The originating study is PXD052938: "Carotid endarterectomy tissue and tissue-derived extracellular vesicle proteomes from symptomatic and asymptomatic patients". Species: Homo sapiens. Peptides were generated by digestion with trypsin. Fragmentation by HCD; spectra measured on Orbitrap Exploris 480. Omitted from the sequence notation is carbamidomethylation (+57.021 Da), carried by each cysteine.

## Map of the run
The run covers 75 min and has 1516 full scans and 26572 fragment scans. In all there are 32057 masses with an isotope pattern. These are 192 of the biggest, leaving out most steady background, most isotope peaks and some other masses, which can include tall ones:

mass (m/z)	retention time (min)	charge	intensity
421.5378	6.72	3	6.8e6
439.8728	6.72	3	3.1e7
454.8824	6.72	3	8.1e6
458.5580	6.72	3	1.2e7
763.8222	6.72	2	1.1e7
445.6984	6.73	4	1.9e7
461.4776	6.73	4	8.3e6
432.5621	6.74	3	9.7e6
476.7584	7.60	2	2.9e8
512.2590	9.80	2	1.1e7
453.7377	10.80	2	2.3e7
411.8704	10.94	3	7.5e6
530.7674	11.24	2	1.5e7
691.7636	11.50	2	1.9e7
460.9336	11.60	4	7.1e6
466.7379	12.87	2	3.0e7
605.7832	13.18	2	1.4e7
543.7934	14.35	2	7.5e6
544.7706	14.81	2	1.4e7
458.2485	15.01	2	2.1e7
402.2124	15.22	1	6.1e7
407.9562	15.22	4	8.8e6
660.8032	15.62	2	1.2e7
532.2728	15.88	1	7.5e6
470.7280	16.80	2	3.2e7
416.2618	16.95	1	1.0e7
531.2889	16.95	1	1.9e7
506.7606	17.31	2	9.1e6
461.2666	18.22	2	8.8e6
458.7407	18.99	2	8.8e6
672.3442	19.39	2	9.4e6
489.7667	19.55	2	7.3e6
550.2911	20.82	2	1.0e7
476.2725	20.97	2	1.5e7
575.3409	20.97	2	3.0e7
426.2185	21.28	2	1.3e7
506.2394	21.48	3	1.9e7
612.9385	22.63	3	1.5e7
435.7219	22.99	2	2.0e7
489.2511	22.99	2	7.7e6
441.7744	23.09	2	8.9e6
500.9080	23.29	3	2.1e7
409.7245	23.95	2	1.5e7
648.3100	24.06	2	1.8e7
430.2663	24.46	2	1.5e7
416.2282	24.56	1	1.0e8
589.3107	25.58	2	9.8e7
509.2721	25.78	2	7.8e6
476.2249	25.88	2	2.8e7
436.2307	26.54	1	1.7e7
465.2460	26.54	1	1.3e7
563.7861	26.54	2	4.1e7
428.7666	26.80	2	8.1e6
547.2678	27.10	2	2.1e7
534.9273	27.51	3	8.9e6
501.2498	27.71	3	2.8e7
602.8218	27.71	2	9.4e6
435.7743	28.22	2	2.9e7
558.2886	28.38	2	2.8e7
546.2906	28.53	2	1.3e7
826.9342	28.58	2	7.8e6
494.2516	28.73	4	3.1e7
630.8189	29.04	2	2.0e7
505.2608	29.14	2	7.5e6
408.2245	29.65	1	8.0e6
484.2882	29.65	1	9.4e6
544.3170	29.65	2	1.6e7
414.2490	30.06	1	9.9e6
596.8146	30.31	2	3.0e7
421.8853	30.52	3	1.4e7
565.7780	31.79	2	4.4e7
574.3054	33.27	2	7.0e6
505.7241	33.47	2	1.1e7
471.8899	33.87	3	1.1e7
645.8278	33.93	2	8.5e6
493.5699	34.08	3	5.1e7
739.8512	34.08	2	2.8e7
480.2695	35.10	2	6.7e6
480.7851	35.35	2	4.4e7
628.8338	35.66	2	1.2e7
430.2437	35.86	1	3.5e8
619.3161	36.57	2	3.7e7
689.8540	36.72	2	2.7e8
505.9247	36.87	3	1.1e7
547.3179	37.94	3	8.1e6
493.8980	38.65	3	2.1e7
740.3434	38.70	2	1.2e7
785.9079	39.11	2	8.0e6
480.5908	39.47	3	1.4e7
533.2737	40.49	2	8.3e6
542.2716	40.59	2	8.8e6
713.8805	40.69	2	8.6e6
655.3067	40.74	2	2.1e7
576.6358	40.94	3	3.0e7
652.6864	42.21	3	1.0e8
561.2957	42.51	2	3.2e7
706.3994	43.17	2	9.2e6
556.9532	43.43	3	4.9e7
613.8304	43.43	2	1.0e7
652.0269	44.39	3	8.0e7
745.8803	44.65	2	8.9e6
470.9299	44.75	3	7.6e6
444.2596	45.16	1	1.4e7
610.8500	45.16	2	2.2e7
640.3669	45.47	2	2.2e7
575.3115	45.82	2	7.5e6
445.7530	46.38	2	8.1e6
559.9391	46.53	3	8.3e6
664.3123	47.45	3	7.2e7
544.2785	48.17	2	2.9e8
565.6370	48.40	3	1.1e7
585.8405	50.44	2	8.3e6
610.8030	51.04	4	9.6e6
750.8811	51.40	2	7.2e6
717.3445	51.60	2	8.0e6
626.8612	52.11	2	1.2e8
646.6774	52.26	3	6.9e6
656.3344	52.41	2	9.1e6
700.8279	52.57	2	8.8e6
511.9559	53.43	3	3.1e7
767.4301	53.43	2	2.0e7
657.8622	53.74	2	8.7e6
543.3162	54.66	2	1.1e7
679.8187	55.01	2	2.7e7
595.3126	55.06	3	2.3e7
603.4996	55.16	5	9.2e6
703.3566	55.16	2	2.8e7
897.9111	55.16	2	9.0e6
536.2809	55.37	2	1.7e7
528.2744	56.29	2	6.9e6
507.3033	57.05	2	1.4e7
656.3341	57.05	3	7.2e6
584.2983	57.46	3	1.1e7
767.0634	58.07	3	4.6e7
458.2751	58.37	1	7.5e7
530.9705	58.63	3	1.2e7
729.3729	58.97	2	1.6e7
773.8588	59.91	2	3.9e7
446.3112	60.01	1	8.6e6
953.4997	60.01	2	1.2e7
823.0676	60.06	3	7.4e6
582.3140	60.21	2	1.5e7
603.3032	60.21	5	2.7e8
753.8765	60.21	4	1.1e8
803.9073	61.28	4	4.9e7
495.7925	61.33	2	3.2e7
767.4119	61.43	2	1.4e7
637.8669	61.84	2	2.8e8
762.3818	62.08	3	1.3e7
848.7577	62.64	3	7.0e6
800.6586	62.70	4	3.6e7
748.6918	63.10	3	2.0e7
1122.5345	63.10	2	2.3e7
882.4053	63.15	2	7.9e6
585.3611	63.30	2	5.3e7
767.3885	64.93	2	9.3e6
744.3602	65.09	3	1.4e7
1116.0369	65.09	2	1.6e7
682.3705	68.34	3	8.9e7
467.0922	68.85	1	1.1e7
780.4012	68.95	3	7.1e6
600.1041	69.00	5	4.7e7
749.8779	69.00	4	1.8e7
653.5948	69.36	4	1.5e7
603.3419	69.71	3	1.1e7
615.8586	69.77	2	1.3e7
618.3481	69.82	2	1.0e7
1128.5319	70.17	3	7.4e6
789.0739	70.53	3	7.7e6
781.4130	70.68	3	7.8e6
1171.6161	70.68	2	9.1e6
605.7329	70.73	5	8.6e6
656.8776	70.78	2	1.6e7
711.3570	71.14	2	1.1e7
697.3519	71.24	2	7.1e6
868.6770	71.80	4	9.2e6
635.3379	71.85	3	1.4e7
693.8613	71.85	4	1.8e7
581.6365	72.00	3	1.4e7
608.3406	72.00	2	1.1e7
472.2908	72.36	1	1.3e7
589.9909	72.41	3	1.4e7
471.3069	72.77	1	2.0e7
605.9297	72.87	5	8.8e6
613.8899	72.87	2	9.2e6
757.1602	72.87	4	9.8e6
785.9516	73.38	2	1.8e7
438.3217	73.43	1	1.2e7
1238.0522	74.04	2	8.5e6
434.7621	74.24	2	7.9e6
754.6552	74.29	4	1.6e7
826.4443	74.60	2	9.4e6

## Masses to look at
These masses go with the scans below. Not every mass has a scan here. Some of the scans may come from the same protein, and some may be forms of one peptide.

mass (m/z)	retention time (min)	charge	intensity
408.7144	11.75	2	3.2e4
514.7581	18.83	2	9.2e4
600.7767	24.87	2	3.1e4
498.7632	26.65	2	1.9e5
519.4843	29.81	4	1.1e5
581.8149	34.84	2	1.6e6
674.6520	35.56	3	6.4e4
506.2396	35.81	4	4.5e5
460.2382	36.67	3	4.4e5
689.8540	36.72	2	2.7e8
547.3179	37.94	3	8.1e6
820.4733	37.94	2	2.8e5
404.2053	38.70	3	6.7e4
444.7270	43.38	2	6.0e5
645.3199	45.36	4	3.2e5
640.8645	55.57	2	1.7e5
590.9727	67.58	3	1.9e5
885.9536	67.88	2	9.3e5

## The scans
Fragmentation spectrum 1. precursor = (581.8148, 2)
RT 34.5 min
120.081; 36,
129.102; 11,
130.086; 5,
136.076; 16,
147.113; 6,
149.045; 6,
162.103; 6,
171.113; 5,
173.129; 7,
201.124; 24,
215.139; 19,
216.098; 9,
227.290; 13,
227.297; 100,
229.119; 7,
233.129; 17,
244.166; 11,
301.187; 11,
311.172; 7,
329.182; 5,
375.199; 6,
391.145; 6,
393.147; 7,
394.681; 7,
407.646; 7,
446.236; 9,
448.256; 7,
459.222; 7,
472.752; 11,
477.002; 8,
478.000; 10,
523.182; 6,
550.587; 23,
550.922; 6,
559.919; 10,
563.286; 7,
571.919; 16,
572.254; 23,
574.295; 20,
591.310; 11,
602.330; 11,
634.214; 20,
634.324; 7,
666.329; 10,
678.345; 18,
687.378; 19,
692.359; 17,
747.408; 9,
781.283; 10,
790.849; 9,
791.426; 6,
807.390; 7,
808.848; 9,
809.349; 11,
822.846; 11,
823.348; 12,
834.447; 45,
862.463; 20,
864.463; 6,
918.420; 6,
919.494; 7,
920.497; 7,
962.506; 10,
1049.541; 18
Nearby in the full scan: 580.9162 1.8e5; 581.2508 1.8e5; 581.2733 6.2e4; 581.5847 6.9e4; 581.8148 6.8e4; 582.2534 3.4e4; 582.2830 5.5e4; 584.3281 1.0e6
Proposed peptides: {"ISQFLQAAER": "99%"}
From: Transgelin-2 (TAGLN2, P37802)
Fragment assignments:
| m/z | ion |
|---|---|
| 120.08 | imm. F |
| 173.13 | a2 |
| 201.12 | b2 |
| 301.19 | a3 |
| 311.17 | b3-18 |
| 329.18 | b3 |
| 375.20 | y3 |
| 446.24 | y4 |
| 459.22 | b4-17 |
| 472.75 | y8-18(2+) |
| 574.30 | y5 |
| 687.38 | y6 |
| 834.45 | y7 |
| 962.51 | y8 |
| 1049.54 | y9 |

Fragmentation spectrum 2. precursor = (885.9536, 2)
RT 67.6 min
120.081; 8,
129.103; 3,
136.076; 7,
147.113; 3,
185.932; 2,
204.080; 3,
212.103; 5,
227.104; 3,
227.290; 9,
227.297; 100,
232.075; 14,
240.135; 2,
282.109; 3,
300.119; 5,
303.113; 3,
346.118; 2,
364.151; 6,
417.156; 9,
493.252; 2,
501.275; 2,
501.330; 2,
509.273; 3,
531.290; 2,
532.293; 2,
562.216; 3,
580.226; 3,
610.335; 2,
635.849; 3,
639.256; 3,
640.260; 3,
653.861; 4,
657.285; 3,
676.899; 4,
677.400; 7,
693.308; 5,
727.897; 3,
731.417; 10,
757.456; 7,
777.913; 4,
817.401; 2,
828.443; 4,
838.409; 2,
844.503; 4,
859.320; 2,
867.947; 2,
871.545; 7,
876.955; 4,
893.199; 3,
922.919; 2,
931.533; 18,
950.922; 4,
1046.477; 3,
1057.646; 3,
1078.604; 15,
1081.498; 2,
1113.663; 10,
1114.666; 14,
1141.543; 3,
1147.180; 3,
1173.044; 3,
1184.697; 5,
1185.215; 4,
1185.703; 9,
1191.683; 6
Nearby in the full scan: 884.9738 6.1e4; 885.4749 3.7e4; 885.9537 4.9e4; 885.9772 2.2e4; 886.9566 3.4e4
Proposed peptides: {"DTTFDLFSISNINRK": "99%"}
From: Thrombospondin-2 (THBS2, P35442)
Fragment assignments:
| m/z | ion |
|---|---|
| 120.08 | imm. F |
| 129.10 | y1-18 |
| 147.11 | y1 |
| 300.12 | b3-18 |
| 364.15 | int. TFD |
| 531.29 | y9-17(2+) |
| 562.22 | b5-18 |
| 580.23 | b5 |
| 653.86 | y11(2+) |
| 693.31 | b6 |
| 731.42 | y6 |
| 777.91 | y13(2+) |
| 828.44 | y14(2+) |
| 844.50 | y7 |
| 876.96 | parent-18(2+) |
| 931.53 | y8 |
| 1078.60 | y9 |
| 1191.68 | y10 |
Probably mixed in: ACANPAAGSVILLENLR, 2+, precursor 884.97. Ions: b2 232.08, b3 303.11, b4 417.16, y6 757.46, y10 1113.66, y11 1184.70

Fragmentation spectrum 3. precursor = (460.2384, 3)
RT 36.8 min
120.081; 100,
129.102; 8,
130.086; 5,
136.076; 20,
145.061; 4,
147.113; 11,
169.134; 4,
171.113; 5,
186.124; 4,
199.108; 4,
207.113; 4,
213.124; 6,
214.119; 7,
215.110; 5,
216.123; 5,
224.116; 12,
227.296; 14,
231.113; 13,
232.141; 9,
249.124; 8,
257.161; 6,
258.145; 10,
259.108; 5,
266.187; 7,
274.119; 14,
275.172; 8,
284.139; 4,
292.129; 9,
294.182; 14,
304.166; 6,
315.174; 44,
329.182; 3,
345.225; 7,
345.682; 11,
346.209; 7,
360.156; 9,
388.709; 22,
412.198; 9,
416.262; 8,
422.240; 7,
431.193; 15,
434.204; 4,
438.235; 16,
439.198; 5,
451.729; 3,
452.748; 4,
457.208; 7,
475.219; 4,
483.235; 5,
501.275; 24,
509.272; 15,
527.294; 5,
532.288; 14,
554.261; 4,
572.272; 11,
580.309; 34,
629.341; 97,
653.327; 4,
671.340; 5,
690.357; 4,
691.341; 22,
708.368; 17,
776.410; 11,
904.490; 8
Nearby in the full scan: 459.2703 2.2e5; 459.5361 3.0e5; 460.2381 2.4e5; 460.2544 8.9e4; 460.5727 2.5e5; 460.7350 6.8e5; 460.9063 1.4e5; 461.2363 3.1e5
Proposed peptides: {"EFTPPVQAAYQK": "99%"}
From: Hemoglobin subunit beta (HBB, P68871) (or a close relative)
Fragment assignments:
| m/z | ion |
|---|---|
| 120.08 | imm. F |
| 129.10 | y1-18 |
| 130.09 | y1-17 |
| 136.08 | imm. Y |
| 147.11 | y1 |
| 171.11 | int. TP-28 |
| 199.11 | int. TP |
| 249.12 | a2 |
| 257.16 | y2-18 |
| 258.15 | y2-17 |
| 259.11 | b2-18 |
| 275.17 | y2 |
| 294.18 | int. PPV |
| 360.16 | b3-18 |
| 422.24 | int. PPVQ |
| 434.20 | int. QAAY |
| 438.24 | y3 |
| 452.75 | y8(2+) |
| 457.21 | b4-18 |
| 475.22 | b4 |
| 501.28 | y9(2+) |
| 509.27 | y4 |
| 554.26 | b5-18 |
| 572.27 | b5 |
| 580.31 | y5 |
| 653.33 | b6-18 |
| 671.34 | b6 |
| 691.34 | y6-17 |
| 708.37 | y6 |
| 904.49 | y8 |
Probably mixed in: GSFPWQAK, 2+, precursor 460.73. Ions: b2 145.06, b3 292.13, y3 346.21, y4 532.29, y5 629.34, y6 776.41

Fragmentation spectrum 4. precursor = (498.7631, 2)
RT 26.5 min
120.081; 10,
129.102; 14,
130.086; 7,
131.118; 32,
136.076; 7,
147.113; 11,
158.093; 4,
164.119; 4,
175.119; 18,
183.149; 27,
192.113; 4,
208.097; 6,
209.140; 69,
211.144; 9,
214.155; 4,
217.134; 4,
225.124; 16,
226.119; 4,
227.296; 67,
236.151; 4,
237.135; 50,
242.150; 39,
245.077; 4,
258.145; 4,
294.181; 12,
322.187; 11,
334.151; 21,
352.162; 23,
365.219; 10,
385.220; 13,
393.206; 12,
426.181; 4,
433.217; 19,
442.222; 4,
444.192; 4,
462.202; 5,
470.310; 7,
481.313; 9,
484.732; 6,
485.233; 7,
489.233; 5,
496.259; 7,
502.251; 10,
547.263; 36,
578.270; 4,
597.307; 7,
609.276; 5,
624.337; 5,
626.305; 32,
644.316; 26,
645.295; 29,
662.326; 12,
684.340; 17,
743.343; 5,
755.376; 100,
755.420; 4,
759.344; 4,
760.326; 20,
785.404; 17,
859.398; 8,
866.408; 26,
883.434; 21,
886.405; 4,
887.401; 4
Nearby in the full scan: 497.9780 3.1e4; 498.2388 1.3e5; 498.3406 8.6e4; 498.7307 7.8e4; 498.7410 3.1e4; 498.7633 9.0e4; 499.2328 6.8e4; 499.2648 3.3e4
Proposed peptides: {"IQASTMAFK": "99%"}
From: Transgelin-2 (TAGLN2, P37802)
Fragment assignments:
| m/z | ion |
|---|---|
| 120.08 | imm. F |
| 129.10 | y1-18 |
| 130.09 | y1-17 |
| 147.11 | y1 |
| 214.16 | a2 |
| 225.12 | b2-17 |
| 242.15 | b2 |
| 294.18 | y2 |
| 365.22 | y3 |
| 433.22 | y8-18(2+) |
| 442.22 | y8(2+) |
| 496.26 | y4 |
| 597.31 | y5 |
| 684.34 | y6 |
| 755.38 | y7 |
| 866.41 | y8-17 |
| 883.43 | y8 |

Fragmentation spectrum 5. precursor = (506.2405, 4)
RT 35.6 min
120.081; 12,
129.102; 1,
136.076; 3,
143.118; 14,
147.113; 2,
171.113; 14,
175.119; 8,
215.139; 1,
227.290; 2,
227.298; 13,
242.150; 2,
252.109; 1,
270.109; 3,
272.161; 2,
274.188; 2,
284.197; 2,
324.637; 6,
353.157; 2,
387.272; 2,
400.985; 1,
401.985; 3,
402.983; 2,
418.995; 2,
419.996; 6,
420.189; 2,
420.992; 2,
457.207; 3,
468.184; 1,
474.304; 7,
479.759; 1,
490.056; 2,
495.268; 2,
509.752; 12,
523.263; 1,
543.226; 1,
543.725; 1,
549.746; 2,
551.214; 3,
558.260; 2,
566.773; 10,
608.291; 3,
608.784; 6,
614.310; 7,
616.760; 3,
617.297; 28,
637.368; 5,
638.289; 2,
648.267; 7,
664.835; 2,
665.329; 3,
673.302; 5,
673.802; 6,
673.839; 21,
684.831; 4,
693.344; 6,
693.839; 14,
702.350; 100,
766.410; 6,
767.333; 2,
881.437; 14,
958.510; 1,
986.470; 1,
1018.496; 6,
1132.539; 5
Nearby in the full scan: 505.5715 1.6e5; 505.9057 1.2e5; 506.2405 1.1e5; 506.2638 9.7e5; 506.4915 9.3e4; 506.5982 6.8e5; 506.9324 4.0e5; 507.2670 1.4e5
Proposed peptides: {"IQLEHHISPGDFPDCQ[Deamidated]K": "80%"}
From: EH domain-containing protein 2 (EHD2, Q9NZN4), if the peptide is right
Fragment assignments:
| m/z | ion |
|---|---|
| 120.08 | imm. F |
| 129.10 | y1-18 |
| 147.11 | y1 |
| 242.15 | b2 |
| 324.64 | y5(2+) |
| 479.76 | b8(2+) |
| 551.21 | y4 |
| 614.31 | b11(2+) |
| 648.27 | y5 |
| 958.51 | b8 |

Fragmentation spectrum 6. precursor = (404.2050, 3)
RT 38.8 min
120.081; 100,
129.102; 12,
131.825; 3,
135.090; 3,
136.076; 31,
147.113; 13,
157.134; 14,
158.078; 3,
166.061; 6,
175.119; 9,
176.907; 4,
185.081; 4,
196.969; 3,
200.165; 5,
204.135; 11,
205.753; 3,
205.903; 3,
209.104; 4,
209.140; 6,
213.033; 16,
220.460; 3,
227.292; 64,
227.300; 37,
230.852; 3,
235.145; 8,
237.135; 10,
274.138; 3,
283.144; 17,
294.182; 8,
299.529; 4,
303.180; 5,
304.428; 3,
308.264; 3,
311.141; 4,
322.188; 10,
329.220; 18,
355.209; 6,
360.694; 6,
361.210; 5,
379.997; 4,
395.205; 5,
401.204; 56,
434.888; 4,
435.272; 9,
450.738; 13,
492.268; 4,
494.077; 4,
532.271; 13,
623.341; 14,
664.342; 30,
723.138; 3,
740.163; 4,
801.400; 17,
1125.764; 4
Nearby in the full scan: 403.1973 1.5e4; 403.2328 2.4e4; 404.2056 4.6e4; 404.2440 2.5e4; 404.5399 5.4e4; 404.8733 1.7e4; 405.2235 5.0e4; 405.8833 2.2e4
Proposed peptides: {"FYVHNDIFR": "99%"}
From: Ras GTPase-activating protein-binding protein 1 (G3BP1, Q13283)
Fragment assignments:
| m/z | ion |
|---|---|
| 120.08 | imm. F |
| 136.08 | imm. Y |
| 175.12 | y1 |
| 209.14 | int. VH-28 |
| 237.14 | int. VH |
| 274.14 | b4(2+) |
| 283.14 | a2 |
| 311.14 | b2 |
| 322.19 | y2 |
| 401.20 | y6(2+) |
| 435.27 | y3 |
| 450.74 | y7(2+) |
| 532.27 | y8(2+) |
| 664.34 | y5 |
| 801.40 | y6 |

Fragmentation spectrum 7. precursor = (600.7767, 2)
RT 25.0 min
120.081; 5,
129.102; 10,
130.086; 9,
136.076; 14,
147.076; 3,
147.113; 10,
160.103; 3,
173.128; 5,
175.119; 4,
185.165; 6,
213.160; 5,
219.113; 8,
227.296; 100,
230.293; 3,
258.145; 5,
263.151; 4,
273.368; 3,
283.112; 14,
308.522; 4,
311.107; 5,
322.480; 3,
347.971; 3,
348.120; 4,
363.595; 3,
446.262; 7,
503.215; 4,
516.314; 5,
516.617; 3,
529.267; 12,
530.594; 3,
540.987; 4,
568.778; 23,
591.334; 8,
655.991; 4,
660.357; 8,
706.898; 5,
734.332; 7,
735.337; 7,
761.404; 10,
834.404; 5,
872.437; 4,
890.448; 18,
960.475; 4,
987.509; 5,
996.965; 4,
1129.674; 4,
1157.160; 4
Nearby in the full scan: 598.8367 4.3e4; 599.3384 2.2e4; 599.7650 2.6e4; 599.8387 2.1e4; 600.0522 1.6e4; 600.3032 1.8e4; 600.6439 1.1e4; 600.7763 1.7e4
Proposed peptides: {"M[Oxidation]YETVDEGLK": "99%"}
From: Protein O-glucosyltransferase 3 (POGLUT3, Q7Z4H8)
Fragment assignments:
| m/z | ion |
|---|---|
| 129.10 | y1-18 |
| 130.09 | y1-17 |
| 136.08 | imm. Y |
| 147.11 | y1 |
| 283.11 | a2 |
| 311.11 | b2 |
| 446.26 | y4 |
| 568.78 | parent-64(2+) |
| 660.36 | y6 |
| 761.40 | y7 |
| 872.44 | y8-18 |
| 890.45 | y8 |

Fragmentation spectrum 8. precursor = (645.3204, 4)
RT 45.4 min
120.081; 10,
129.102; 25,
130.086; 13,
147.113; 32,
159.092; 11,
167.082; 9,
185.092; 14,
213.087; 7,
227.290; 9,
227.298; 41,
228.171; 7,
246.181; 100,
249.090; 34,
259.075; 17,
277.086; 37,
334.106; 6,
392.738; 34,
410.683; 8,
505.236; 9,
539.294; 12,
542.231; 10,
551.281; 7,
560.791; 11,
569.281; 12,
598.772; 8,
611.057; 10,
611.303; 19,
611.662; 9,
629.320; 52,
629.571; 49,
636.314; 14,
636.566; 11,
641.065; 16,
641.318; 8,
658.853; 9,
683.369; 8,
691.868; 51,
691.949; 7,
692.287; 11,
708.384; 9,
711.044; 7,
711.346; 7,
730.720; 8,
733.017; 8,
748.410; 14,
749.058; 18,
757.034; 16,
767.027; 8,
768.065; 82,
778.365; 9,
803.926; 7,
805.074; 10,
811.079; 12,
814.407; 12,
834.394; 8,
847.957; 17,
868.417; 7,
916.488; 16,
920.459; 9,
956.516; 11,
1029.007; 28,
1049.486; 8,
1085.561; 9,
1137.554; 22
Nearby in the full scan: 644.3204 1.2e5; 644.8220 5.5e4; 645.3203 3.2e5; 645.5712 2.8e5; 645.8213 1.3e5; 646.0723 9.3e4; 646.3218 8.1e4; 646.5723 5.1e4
Proposed peptides: {"M[Oxidation]EGGGAEVHAQLPSLEGDLRGPDVK": "99%"}
From: Neuroblast differentiation-associated protein AHNAK (AHNAK, Q09666)
Fragment assignments:
| m/z | ion |
|---|---|
| 129.10 | y1-18 |
| 130.09 | y1-17 |
| 147.11 | y1 |
| 167.08 | int. PS-18 |
| 185.09 | int. PS |
| 213.09 | b2-64 |
| 228.17 | y2-18 |
| 246.18 | y2 |
| 249.09 | a2 |
| 259.08 | b2-18 |
| 277.09 | b2 |
| 334.11 | b3 |
| 392.74 | y7(2+) |
| 542.23 | b11(2+) |
| 598.77 | b12(2+) |
| 629.32 | parent-64(4+) |
| 629.57 | parent-64(4+)+i |
| 641.07 | parent-17(4+) |
| 641.32 | parent-17(4+)+i |
| 691.87 | y13(2+) |
| 711.04 | y20(3+) |
| 748.41 | y14(2+) |
| 749.06 | y22(3+) |
| 768.07 | y23(3+) |
| 778.37 | b23(3+) |
| 803.93 | y15-17(2+) |
| 811.08 | y24(3+) |
| 847.96 | y16(2+) |
| 916.49 | y17(2+) |
| 956.52 | y9 |
| 1085.56 | y10 |

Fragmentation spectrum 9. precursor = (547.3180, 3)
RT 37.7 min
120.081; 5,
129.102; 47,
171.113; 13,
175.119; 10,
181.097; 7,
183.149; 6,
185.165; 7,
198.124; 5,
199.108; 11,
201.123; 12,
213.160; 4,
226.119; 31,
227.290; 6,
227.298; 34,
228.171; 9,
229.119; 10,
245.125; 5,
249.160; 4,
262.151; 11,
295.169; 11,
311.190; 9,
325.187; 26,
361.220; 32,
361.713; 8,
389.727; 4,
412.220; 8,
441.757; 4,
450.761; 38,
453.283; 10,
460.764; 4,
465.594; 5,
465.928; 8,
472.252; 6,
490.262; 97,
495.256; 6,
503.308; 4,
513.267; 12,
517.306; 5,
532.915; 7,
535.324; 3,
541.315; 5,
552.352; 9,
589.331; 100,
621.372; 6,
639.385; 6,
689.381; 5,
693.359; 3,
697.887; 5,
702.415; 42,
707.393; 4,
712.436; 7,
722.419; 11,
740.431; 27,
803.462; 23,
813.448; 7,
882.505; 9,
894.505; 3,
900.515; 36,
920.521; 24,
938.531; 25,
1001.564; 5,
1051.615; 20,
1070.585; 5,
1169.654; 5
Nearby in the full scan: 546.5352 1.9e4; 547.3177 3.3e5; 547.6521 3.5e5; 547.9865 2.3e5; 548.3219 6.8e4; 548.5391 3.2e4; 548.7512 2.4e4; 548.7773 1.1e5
Proposed peptides: {"KVPQVSTPTLVEVSR": "99%"}
From: Albumin (ALB, P02768)
Fragment assignments:
| m/z | ion |
|---|---|
| 171.11 | int. TP-28 |
| 175.12 | y1 |
| 181.10 | int. TP-18 |
| 185.17 | int. LV-28 |
| 198.12 | int. PQ-28 |
| 199.11 | int. TP |
| 201.12 | int. VE-28 |
| 213.16 | int. LV |
| 226.12 | int. PQ |
| 228.17 | b2 |
| 229.12 | int. VE |
| 245.13 | y2-17 |
| 262.15 | y2 |
| 295.17 | y5(2+) |
| 311.19 | b6-18(2+) |
| 325.19 | int. VPQ |
| 361.22 | y3 |
| 361.71 | b7-18(2+) |
| 412.22 | int. PQVS |
| 441.76 | y8-18(2+) |
| 450.76 | y8(2+) |
| 453.28 | b4 |
| 460.76 | b9-18(2+) |
| 472.25 | y4-18 |
| 490.26 | y4 |
| 513.27 | int. PQVST |
| 517.31 | b10-18(2+) |
| 535.32 | b5-17 |
| 541.32 | parent-18(3+) |
| 552.35 | b5 |
| 589.33 | y5 |
| 621.37 | b6-18 |
| 639.39 | b6 |
| 697.89 | y13-18(2+) |
| 702.42 | y6 |
| 712.44 | a7 |
| 722.42 | b7-18 |
| 740.43 | b7 |
| 803.46 | y7 |
| 882.51 | y8-18 |
| 900.52 | y8 |
| 920.52 | b9-18 |
| 938.53 | b9 |
| 1001.56 | y9 |
| 1051.62 | b10 |
| 1070.59 | y10-18 |
| 1169.65 | y11-18 |

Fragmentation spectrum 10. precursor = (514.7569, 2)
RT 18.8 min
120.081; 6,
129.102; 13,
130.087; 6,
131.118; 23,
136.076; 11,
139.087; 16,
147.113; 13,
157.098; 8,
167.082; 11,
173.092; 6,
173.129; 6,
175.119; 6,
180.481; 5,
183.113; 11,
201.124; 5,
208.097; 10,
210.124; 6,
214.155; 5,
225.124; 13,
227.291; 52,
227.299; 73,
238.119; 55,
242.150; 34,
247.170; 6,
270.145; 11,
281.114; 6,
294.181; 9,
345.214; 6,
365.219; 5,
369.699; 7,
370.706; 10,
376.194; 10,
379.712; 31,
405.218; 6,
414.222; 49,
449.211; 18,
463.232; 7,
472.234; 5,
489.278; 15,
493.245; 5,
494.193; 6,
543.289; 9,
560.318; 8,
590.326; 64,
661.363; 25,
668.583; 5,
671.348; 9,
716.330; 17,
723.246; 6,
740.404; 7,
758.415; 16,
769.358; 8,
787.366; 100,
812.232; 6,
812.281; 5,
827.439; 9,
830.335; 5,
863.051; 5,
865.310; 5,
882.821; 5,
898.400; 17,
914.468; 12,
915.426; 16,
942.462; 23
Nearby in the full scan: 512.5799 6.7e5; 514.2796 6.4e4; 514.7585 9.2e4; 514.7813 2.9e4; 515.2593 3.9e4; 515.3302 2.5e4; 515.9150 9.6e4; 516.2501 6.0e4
Against scan 4, this peptide measures about 31.99 Da heavier. The peaks in common include that scan's b2, y1, y2 and y3. Moved by the same mass: that scan's y6 to 716.33, y7 to 787.37, y8 to 915.43.
Proposed peptides: {"IQASTM[Dioxidation]AFK": "85%"}
From: Transgelin-2 (TAGLN2, P37802)
Fragment assignments:
| m/z | ion |
|---|---|
| 120.08 | imm. F |
| 129.10 | y1-18 |
| 130.09 | y1-17 |
| 147.11 | y1 |
| 214.16 | a2 |
| 225.12 | b2-17 |
| 242.15 | b2 |
| 294.18 | y2 |
| 365.22 | y3 |
| 449.21 | y8-18(2+) |
| 716.33 | y6 |
| 769.36 | y7-18 |
| 787.37 | y7 |
| 898.40 | y8-17 |
| 915.43 | y8 |

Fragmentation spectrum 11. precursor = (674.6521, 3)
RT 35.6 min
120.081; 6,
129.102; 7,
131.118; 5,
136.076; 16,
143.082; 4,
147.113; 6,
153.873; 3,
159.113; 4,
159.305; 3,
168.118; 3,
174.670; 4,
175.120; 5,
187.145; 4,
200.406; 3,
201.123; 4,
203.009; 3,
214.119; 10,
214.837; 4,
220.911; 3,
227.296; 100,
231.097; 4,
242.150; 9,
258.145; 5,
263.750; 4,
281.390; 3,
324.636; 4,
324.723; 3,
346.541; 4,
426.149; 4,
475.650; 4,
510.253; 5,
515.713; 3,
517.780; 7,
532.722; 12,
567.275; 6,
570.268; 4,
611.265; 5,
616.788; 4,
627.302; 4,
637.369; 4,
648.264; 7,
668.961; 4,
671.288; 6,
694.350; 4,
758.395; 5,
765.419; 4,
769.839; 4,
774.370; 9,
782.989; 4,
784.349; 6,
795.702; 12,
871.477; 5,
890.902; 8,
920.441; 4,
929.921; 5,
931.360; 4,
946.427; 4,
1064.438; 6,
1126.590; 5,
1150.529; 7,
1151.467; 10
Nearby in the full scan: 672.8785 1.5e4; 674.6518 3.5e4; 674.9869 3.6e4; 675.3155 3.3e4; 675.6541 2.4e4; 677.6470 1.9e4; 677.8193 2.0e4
Proposed peptides: {"IQLEHHISPGDFPDCQ[Deamidated]K": "85%"}
From: EH domain-containing protein 2 (EHD2, Q9NZN4)
Fragment assignments:
| m/z | ion |
|---|---|
| 120.08 | imm. F |
| 129.10 | y1-18 |
| 147.11 | y1 |
| 242.15 | b2 |
| 258.15 | y2-18 |
| 324.64 | y5(2+) |
| 532.72 | y9(2+) |
| 648.26 | y5 |
| 758.40 | b6 |
| 769.84 | y13(2+) |
| 871.48 | b7 |
| 890.90 | y15(2+) |
| 946.43 | y16-17(2+) |
| 1064.44 | y9 |
| 1151.47 | y10 |

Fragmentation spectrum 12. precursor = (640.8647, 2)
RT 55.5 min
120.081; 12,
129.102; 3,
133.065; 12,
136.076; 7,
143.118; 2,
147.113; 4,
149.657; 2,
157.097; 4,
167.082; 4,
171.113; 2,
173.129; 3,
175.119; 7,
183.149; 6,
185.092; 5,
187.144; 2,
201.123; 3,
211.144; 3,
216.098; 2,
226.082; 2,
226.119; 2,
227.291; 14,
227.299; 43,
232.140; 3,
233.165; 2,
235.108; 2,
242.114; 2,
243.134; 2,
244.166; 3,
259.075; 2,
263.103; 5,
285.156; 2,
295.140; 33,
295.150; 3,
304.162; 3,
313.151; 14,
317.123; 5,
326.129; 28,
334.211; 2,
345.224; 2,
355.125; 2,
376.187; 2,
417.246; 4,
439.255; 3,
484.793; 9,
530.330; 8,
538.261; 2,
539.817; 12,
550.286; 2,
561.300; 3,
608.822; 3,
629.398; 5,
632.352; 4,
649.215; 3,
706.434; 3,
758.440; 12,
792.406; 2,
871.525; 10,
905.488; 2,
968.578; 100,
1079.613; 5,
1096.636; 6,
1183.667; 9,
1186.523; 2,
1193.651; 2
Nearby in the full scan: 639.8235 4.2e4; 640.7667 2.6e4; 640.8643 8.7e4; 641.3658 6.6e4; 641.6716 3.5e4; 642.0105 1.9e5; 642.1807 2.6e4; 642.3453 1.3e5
Proposed peptides: {"PSQPIEVLLER": "99%"}
From: Vinexin (SORBS3, O60504)
Fragment assignments:
| m/z | ion |
|---|---|
| 157.10 | a2 |
| 167.08 | b2-18 |
| 175.12 | y1 |
| 183.15 | int. PI-28 |
| 185.09 | b2 |
| 211.14 | int. PI |
| 216.10 | int. SQ |
| 226.12 | int. QP |
| 243.13 | int. IE |
| 285.16 | a3 |
| 295.14 | b3-18 |
| 304.16 | y2 |
| 313.15 | b3 |
| 417.25 | y3 |
| 439.26 | int. PIEV |
| 484.79 | y8(2+) |
| 530.33 | y4 |
| 539.82 | y9-18(2+) |
| 629.40 | y5 |
| 632.35 | parent-17(2+) |
| 758.44 | y6 |
| 871.53 | y7 |
| 968.58 | y8 |
| 1079.61 | y9-17 |
| 1096.64 | y9 |
| 1183.67 | y10 |

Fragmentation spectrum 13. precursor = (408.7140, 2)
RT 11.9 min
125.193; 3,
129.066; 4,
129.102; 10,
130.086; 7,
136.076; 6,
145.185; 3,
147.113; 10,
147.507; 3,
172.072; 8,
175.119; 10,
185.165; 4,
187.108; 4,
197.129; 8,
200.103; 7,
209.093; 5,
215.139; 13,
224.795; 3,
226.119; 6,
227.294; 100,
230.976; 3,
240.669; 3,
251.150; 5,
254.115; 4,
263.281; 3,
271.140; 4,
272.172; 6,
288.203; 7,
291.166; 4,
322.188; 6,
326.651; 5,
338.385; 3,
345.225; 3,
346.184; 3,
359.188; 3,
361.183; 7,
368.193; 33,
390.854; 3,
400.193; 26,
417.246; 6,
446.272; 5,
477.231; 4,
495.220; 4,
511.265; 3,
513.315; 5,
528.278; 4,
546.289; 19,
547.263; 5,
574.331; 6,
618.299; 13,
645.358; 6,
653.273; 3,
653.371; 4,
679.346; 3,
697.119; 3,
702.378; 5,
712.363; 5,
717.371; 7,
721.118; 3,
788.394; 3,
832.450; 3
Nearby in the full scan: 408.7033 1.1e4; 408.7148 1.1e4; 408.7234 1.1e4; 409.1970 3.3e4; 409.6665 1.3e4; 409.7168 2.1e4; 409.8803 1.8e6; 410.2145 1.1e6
Proposed peptides: {"NGVEEIR": "99%"}
From: Rho-associated protein kinase 2 (ROCK2, O75116)
Fragment assignments:
| m/z | ion |
|---|---|
| 172.07 | b2 |
| 175.12 | y1 |
| 254.12 | b3-17 |
| 271.14 | b3 |
| 288.20 | y2 |
| 417.25 | y3 |
| 528.28 | y4-18 |
| 546.29 | y4 |
| 645.36 | y5 |
| 702.38 | y6 |

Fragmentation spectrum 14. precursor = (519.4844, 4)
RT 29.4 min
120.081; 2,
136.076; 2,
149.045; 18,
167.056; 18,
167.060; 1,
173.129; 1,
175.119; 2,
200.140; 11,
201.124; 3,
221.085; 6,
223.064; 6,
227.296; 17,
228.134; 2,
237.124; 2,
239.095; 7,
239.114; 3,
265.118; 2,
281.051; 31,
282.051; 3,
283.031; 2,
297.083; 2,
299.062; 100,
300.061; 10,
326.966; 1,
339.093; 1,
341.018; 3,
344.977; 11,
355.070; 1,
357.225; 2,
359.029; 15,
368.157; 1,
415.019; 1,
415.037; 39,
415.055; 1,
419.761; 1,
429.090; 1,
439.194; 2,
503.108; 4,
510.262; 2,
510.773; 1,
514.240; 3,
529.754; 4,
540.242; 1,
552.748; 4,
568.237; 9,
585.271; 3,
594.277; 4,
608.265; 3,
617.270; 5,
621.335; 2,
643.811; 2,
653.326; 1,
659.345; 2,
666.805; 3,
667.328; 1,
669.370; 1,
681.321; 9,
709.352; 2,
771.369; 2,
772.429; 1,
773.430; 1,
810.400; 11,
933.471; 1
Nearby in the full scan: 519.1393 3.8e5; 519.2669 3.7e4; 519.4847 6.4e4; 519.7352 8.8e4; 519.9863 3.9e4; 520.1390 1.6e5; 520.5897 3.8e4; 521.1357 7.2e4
Proposed peptides: no confident match

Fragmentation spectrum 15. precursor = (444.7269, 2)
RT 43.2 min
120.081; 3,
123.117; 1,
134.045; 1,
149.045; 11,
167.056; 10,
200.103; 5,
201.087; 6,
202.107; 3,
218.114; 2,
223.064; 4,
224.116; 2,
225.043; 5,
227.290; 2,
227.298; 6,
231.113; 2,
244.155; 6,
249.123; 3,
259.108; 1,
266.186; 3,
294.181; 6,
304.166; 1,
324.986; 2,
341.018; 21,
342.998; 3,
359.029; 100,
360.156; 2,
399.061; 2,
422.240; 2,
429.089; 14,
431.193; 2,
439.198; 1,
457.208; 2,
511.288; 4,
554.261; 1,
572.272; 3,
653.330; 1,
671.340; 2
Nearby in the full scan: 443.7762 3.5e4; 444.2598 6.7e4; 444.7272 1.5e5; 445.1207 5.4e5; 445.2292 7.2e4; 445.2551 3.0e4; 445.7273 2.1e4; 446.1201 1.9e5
Against scan 3, the neutral mass is about 490.25 Da lighter. The peaks in common include scan 3's b5 and b6. Moved by the same mass: that scan's y6 to 218.11 (y2 here).
Proposed peptides: {"EFTPPVQA": "75%"}
From: Hemoglobin subunit beta (HBB, P68871) (or a close relative), if the peptide is right
Fragment assignments:
| m/z | ion |
|---|---|
| 120.08 | imm. F |
| 200.10 | y2-18 |
| 201.09 | y2-17 |
| 218.11 | y2 |
| 249.12 | a2 |
| 259.11 | b2-18 |
| 360.16 | b3-18 |
| 457.21 | b4-18 |
| 511.29 | y5 |
| 554.26 | b5-18 |
| 572.27 | b5 |
| 653.33 | b6-18 |
| 671.34 | b6 |

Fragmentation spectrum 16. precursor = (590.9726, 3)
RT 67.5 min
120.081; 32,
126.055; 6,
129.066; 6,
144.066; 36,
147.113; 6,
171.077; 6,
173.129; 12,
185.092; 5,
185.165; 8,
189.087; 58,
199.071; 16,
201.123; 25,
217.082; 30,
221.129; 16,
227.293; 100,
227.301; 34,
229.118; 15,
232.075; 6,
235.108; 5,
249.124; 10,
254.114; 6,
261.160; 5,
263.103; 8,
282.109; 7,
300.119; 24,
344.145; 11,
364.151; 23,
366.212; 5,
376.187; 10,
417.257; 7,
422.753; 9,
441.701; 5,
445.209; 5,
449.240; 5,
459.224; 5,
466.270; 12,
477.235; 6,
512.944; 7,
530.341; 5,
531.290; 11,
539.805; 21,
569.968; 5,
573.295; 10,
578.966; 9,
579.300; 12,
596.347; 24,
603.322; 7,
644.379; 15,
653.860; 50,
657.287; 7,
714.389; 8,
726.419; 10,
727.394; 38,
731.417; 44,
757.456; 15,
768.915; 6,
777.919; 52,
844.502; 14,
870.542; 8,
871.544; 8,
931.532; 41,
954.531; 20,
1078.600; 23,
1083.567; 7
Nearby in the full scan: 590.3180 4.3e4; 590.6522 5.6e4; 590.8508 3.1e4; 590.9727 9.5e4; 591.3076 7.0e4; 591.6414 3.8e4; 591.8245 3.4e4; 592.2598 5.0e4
The same neutral mass as scan 2, at another charge and at about the same time. Shared peaks include that scan's y1, y6, y7, y8, y9, y11(2+) and y13(2+).
Proposed peptides: {"DTTFDLFSISNINRK": "99%"}
From: Thrombospondin-2 (THBS2, P35442)
Fragment assignments:
| m/z | ion |
|---|---|
| 120.08 | imm. F |
| 147.11 | y1 |
| 173.13 | int. SI-28 |
| 189.09 | a2 |
| 199.07 | b2-18 |
| 201.12 | int. SI |
| 217.08 | b2 |
| 221.13 | int. TF-28 |
| 229.12 | int. DL |
| 235.11 | int. FS |
| 249.12 | int. TF |
| 261.16 | int. LF |
| 263.10 | int. FD |
| 300.12 | b3-18 |
| 364.15 | int. TFD |
| 366.21 | y6(2+) |
| 376.19 | int. FDL |
| 417.26 | y3 |
| 422.75 | y7(2+) |
| 466.27 | y8(2+) |
| 477.24 | int. TFDL |
| 530.34 | y4 |
| 531.29 | y9-17(2+) |
| 539.81 | y9(2+) |
| 596.35 | y10(2+) |
| 644.38 | y5 |
| 653.86 | y11(2+) |
| 714.39 | y6-17 |
| 727.39 | y12(2+) |
| 731.42 | y6 |
| 768.92 | y13-18(2+) |
| 777.92 | y13(2+) |
| 844.50 | y7 |
| 931.53 | y8 |
| 1078.60 | y9 |

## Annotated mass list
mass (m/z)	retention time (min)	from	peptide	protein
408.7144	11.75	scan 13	NGVEEIR	ROCK2
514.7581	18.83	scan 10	IQASTM[Dioxidation]AFK	TAGLN2
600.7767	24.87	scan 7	M[Oxidation]YETVDEGLK	POGLUT3
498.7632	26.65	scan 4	IQASTMAFK	TAGLN2
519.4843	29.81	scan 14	not assigned	-
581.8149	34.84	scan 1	ISQFLQAAER	TAGLN2
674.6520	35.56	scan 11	IQLEHHISPGDFPDCQ[Deamidated]K	EHD2
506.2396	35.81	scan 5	IQLEHHISPGDFPDCQ[Deamidated]K (uncertain)	EHD2, if the peptide is right
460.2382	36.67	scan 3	EFTPPVQAAYQK	HBB (or a close relative)
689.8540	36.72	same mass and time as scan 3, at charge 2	EFTPPVQAAYQK	HBB (or a close relative)
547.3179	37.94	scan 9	KVPQVSTPTLVEVSR	ALB
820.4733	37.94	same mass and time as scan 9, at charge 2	KVPQVSTPTLVEVSR	ALB
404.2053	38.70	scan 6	FYVHNDIFR	G3BP1
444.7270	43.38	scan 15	EFTPPVQA (uncertain)	HBB (or a close relative), if the peptide is right
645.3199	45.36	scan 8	M[Oxidation]EGGGAEVHAQLPSLEGDLRGPDVK	AHNAK
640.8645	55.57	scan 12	PSQPIEVLLER	SORBS3
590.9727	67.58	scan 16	DTTFDLFSISNINRK	THBS2
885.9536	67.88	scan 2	DTTFDLFSISNINRK	THBS2

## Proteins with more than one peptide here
- Scans 1, 4 and 10: 2 peptides of Transgelin-2 (TAGLN2, P37802). These scans cover residues 80-88 and 93-102 of its 199 residues.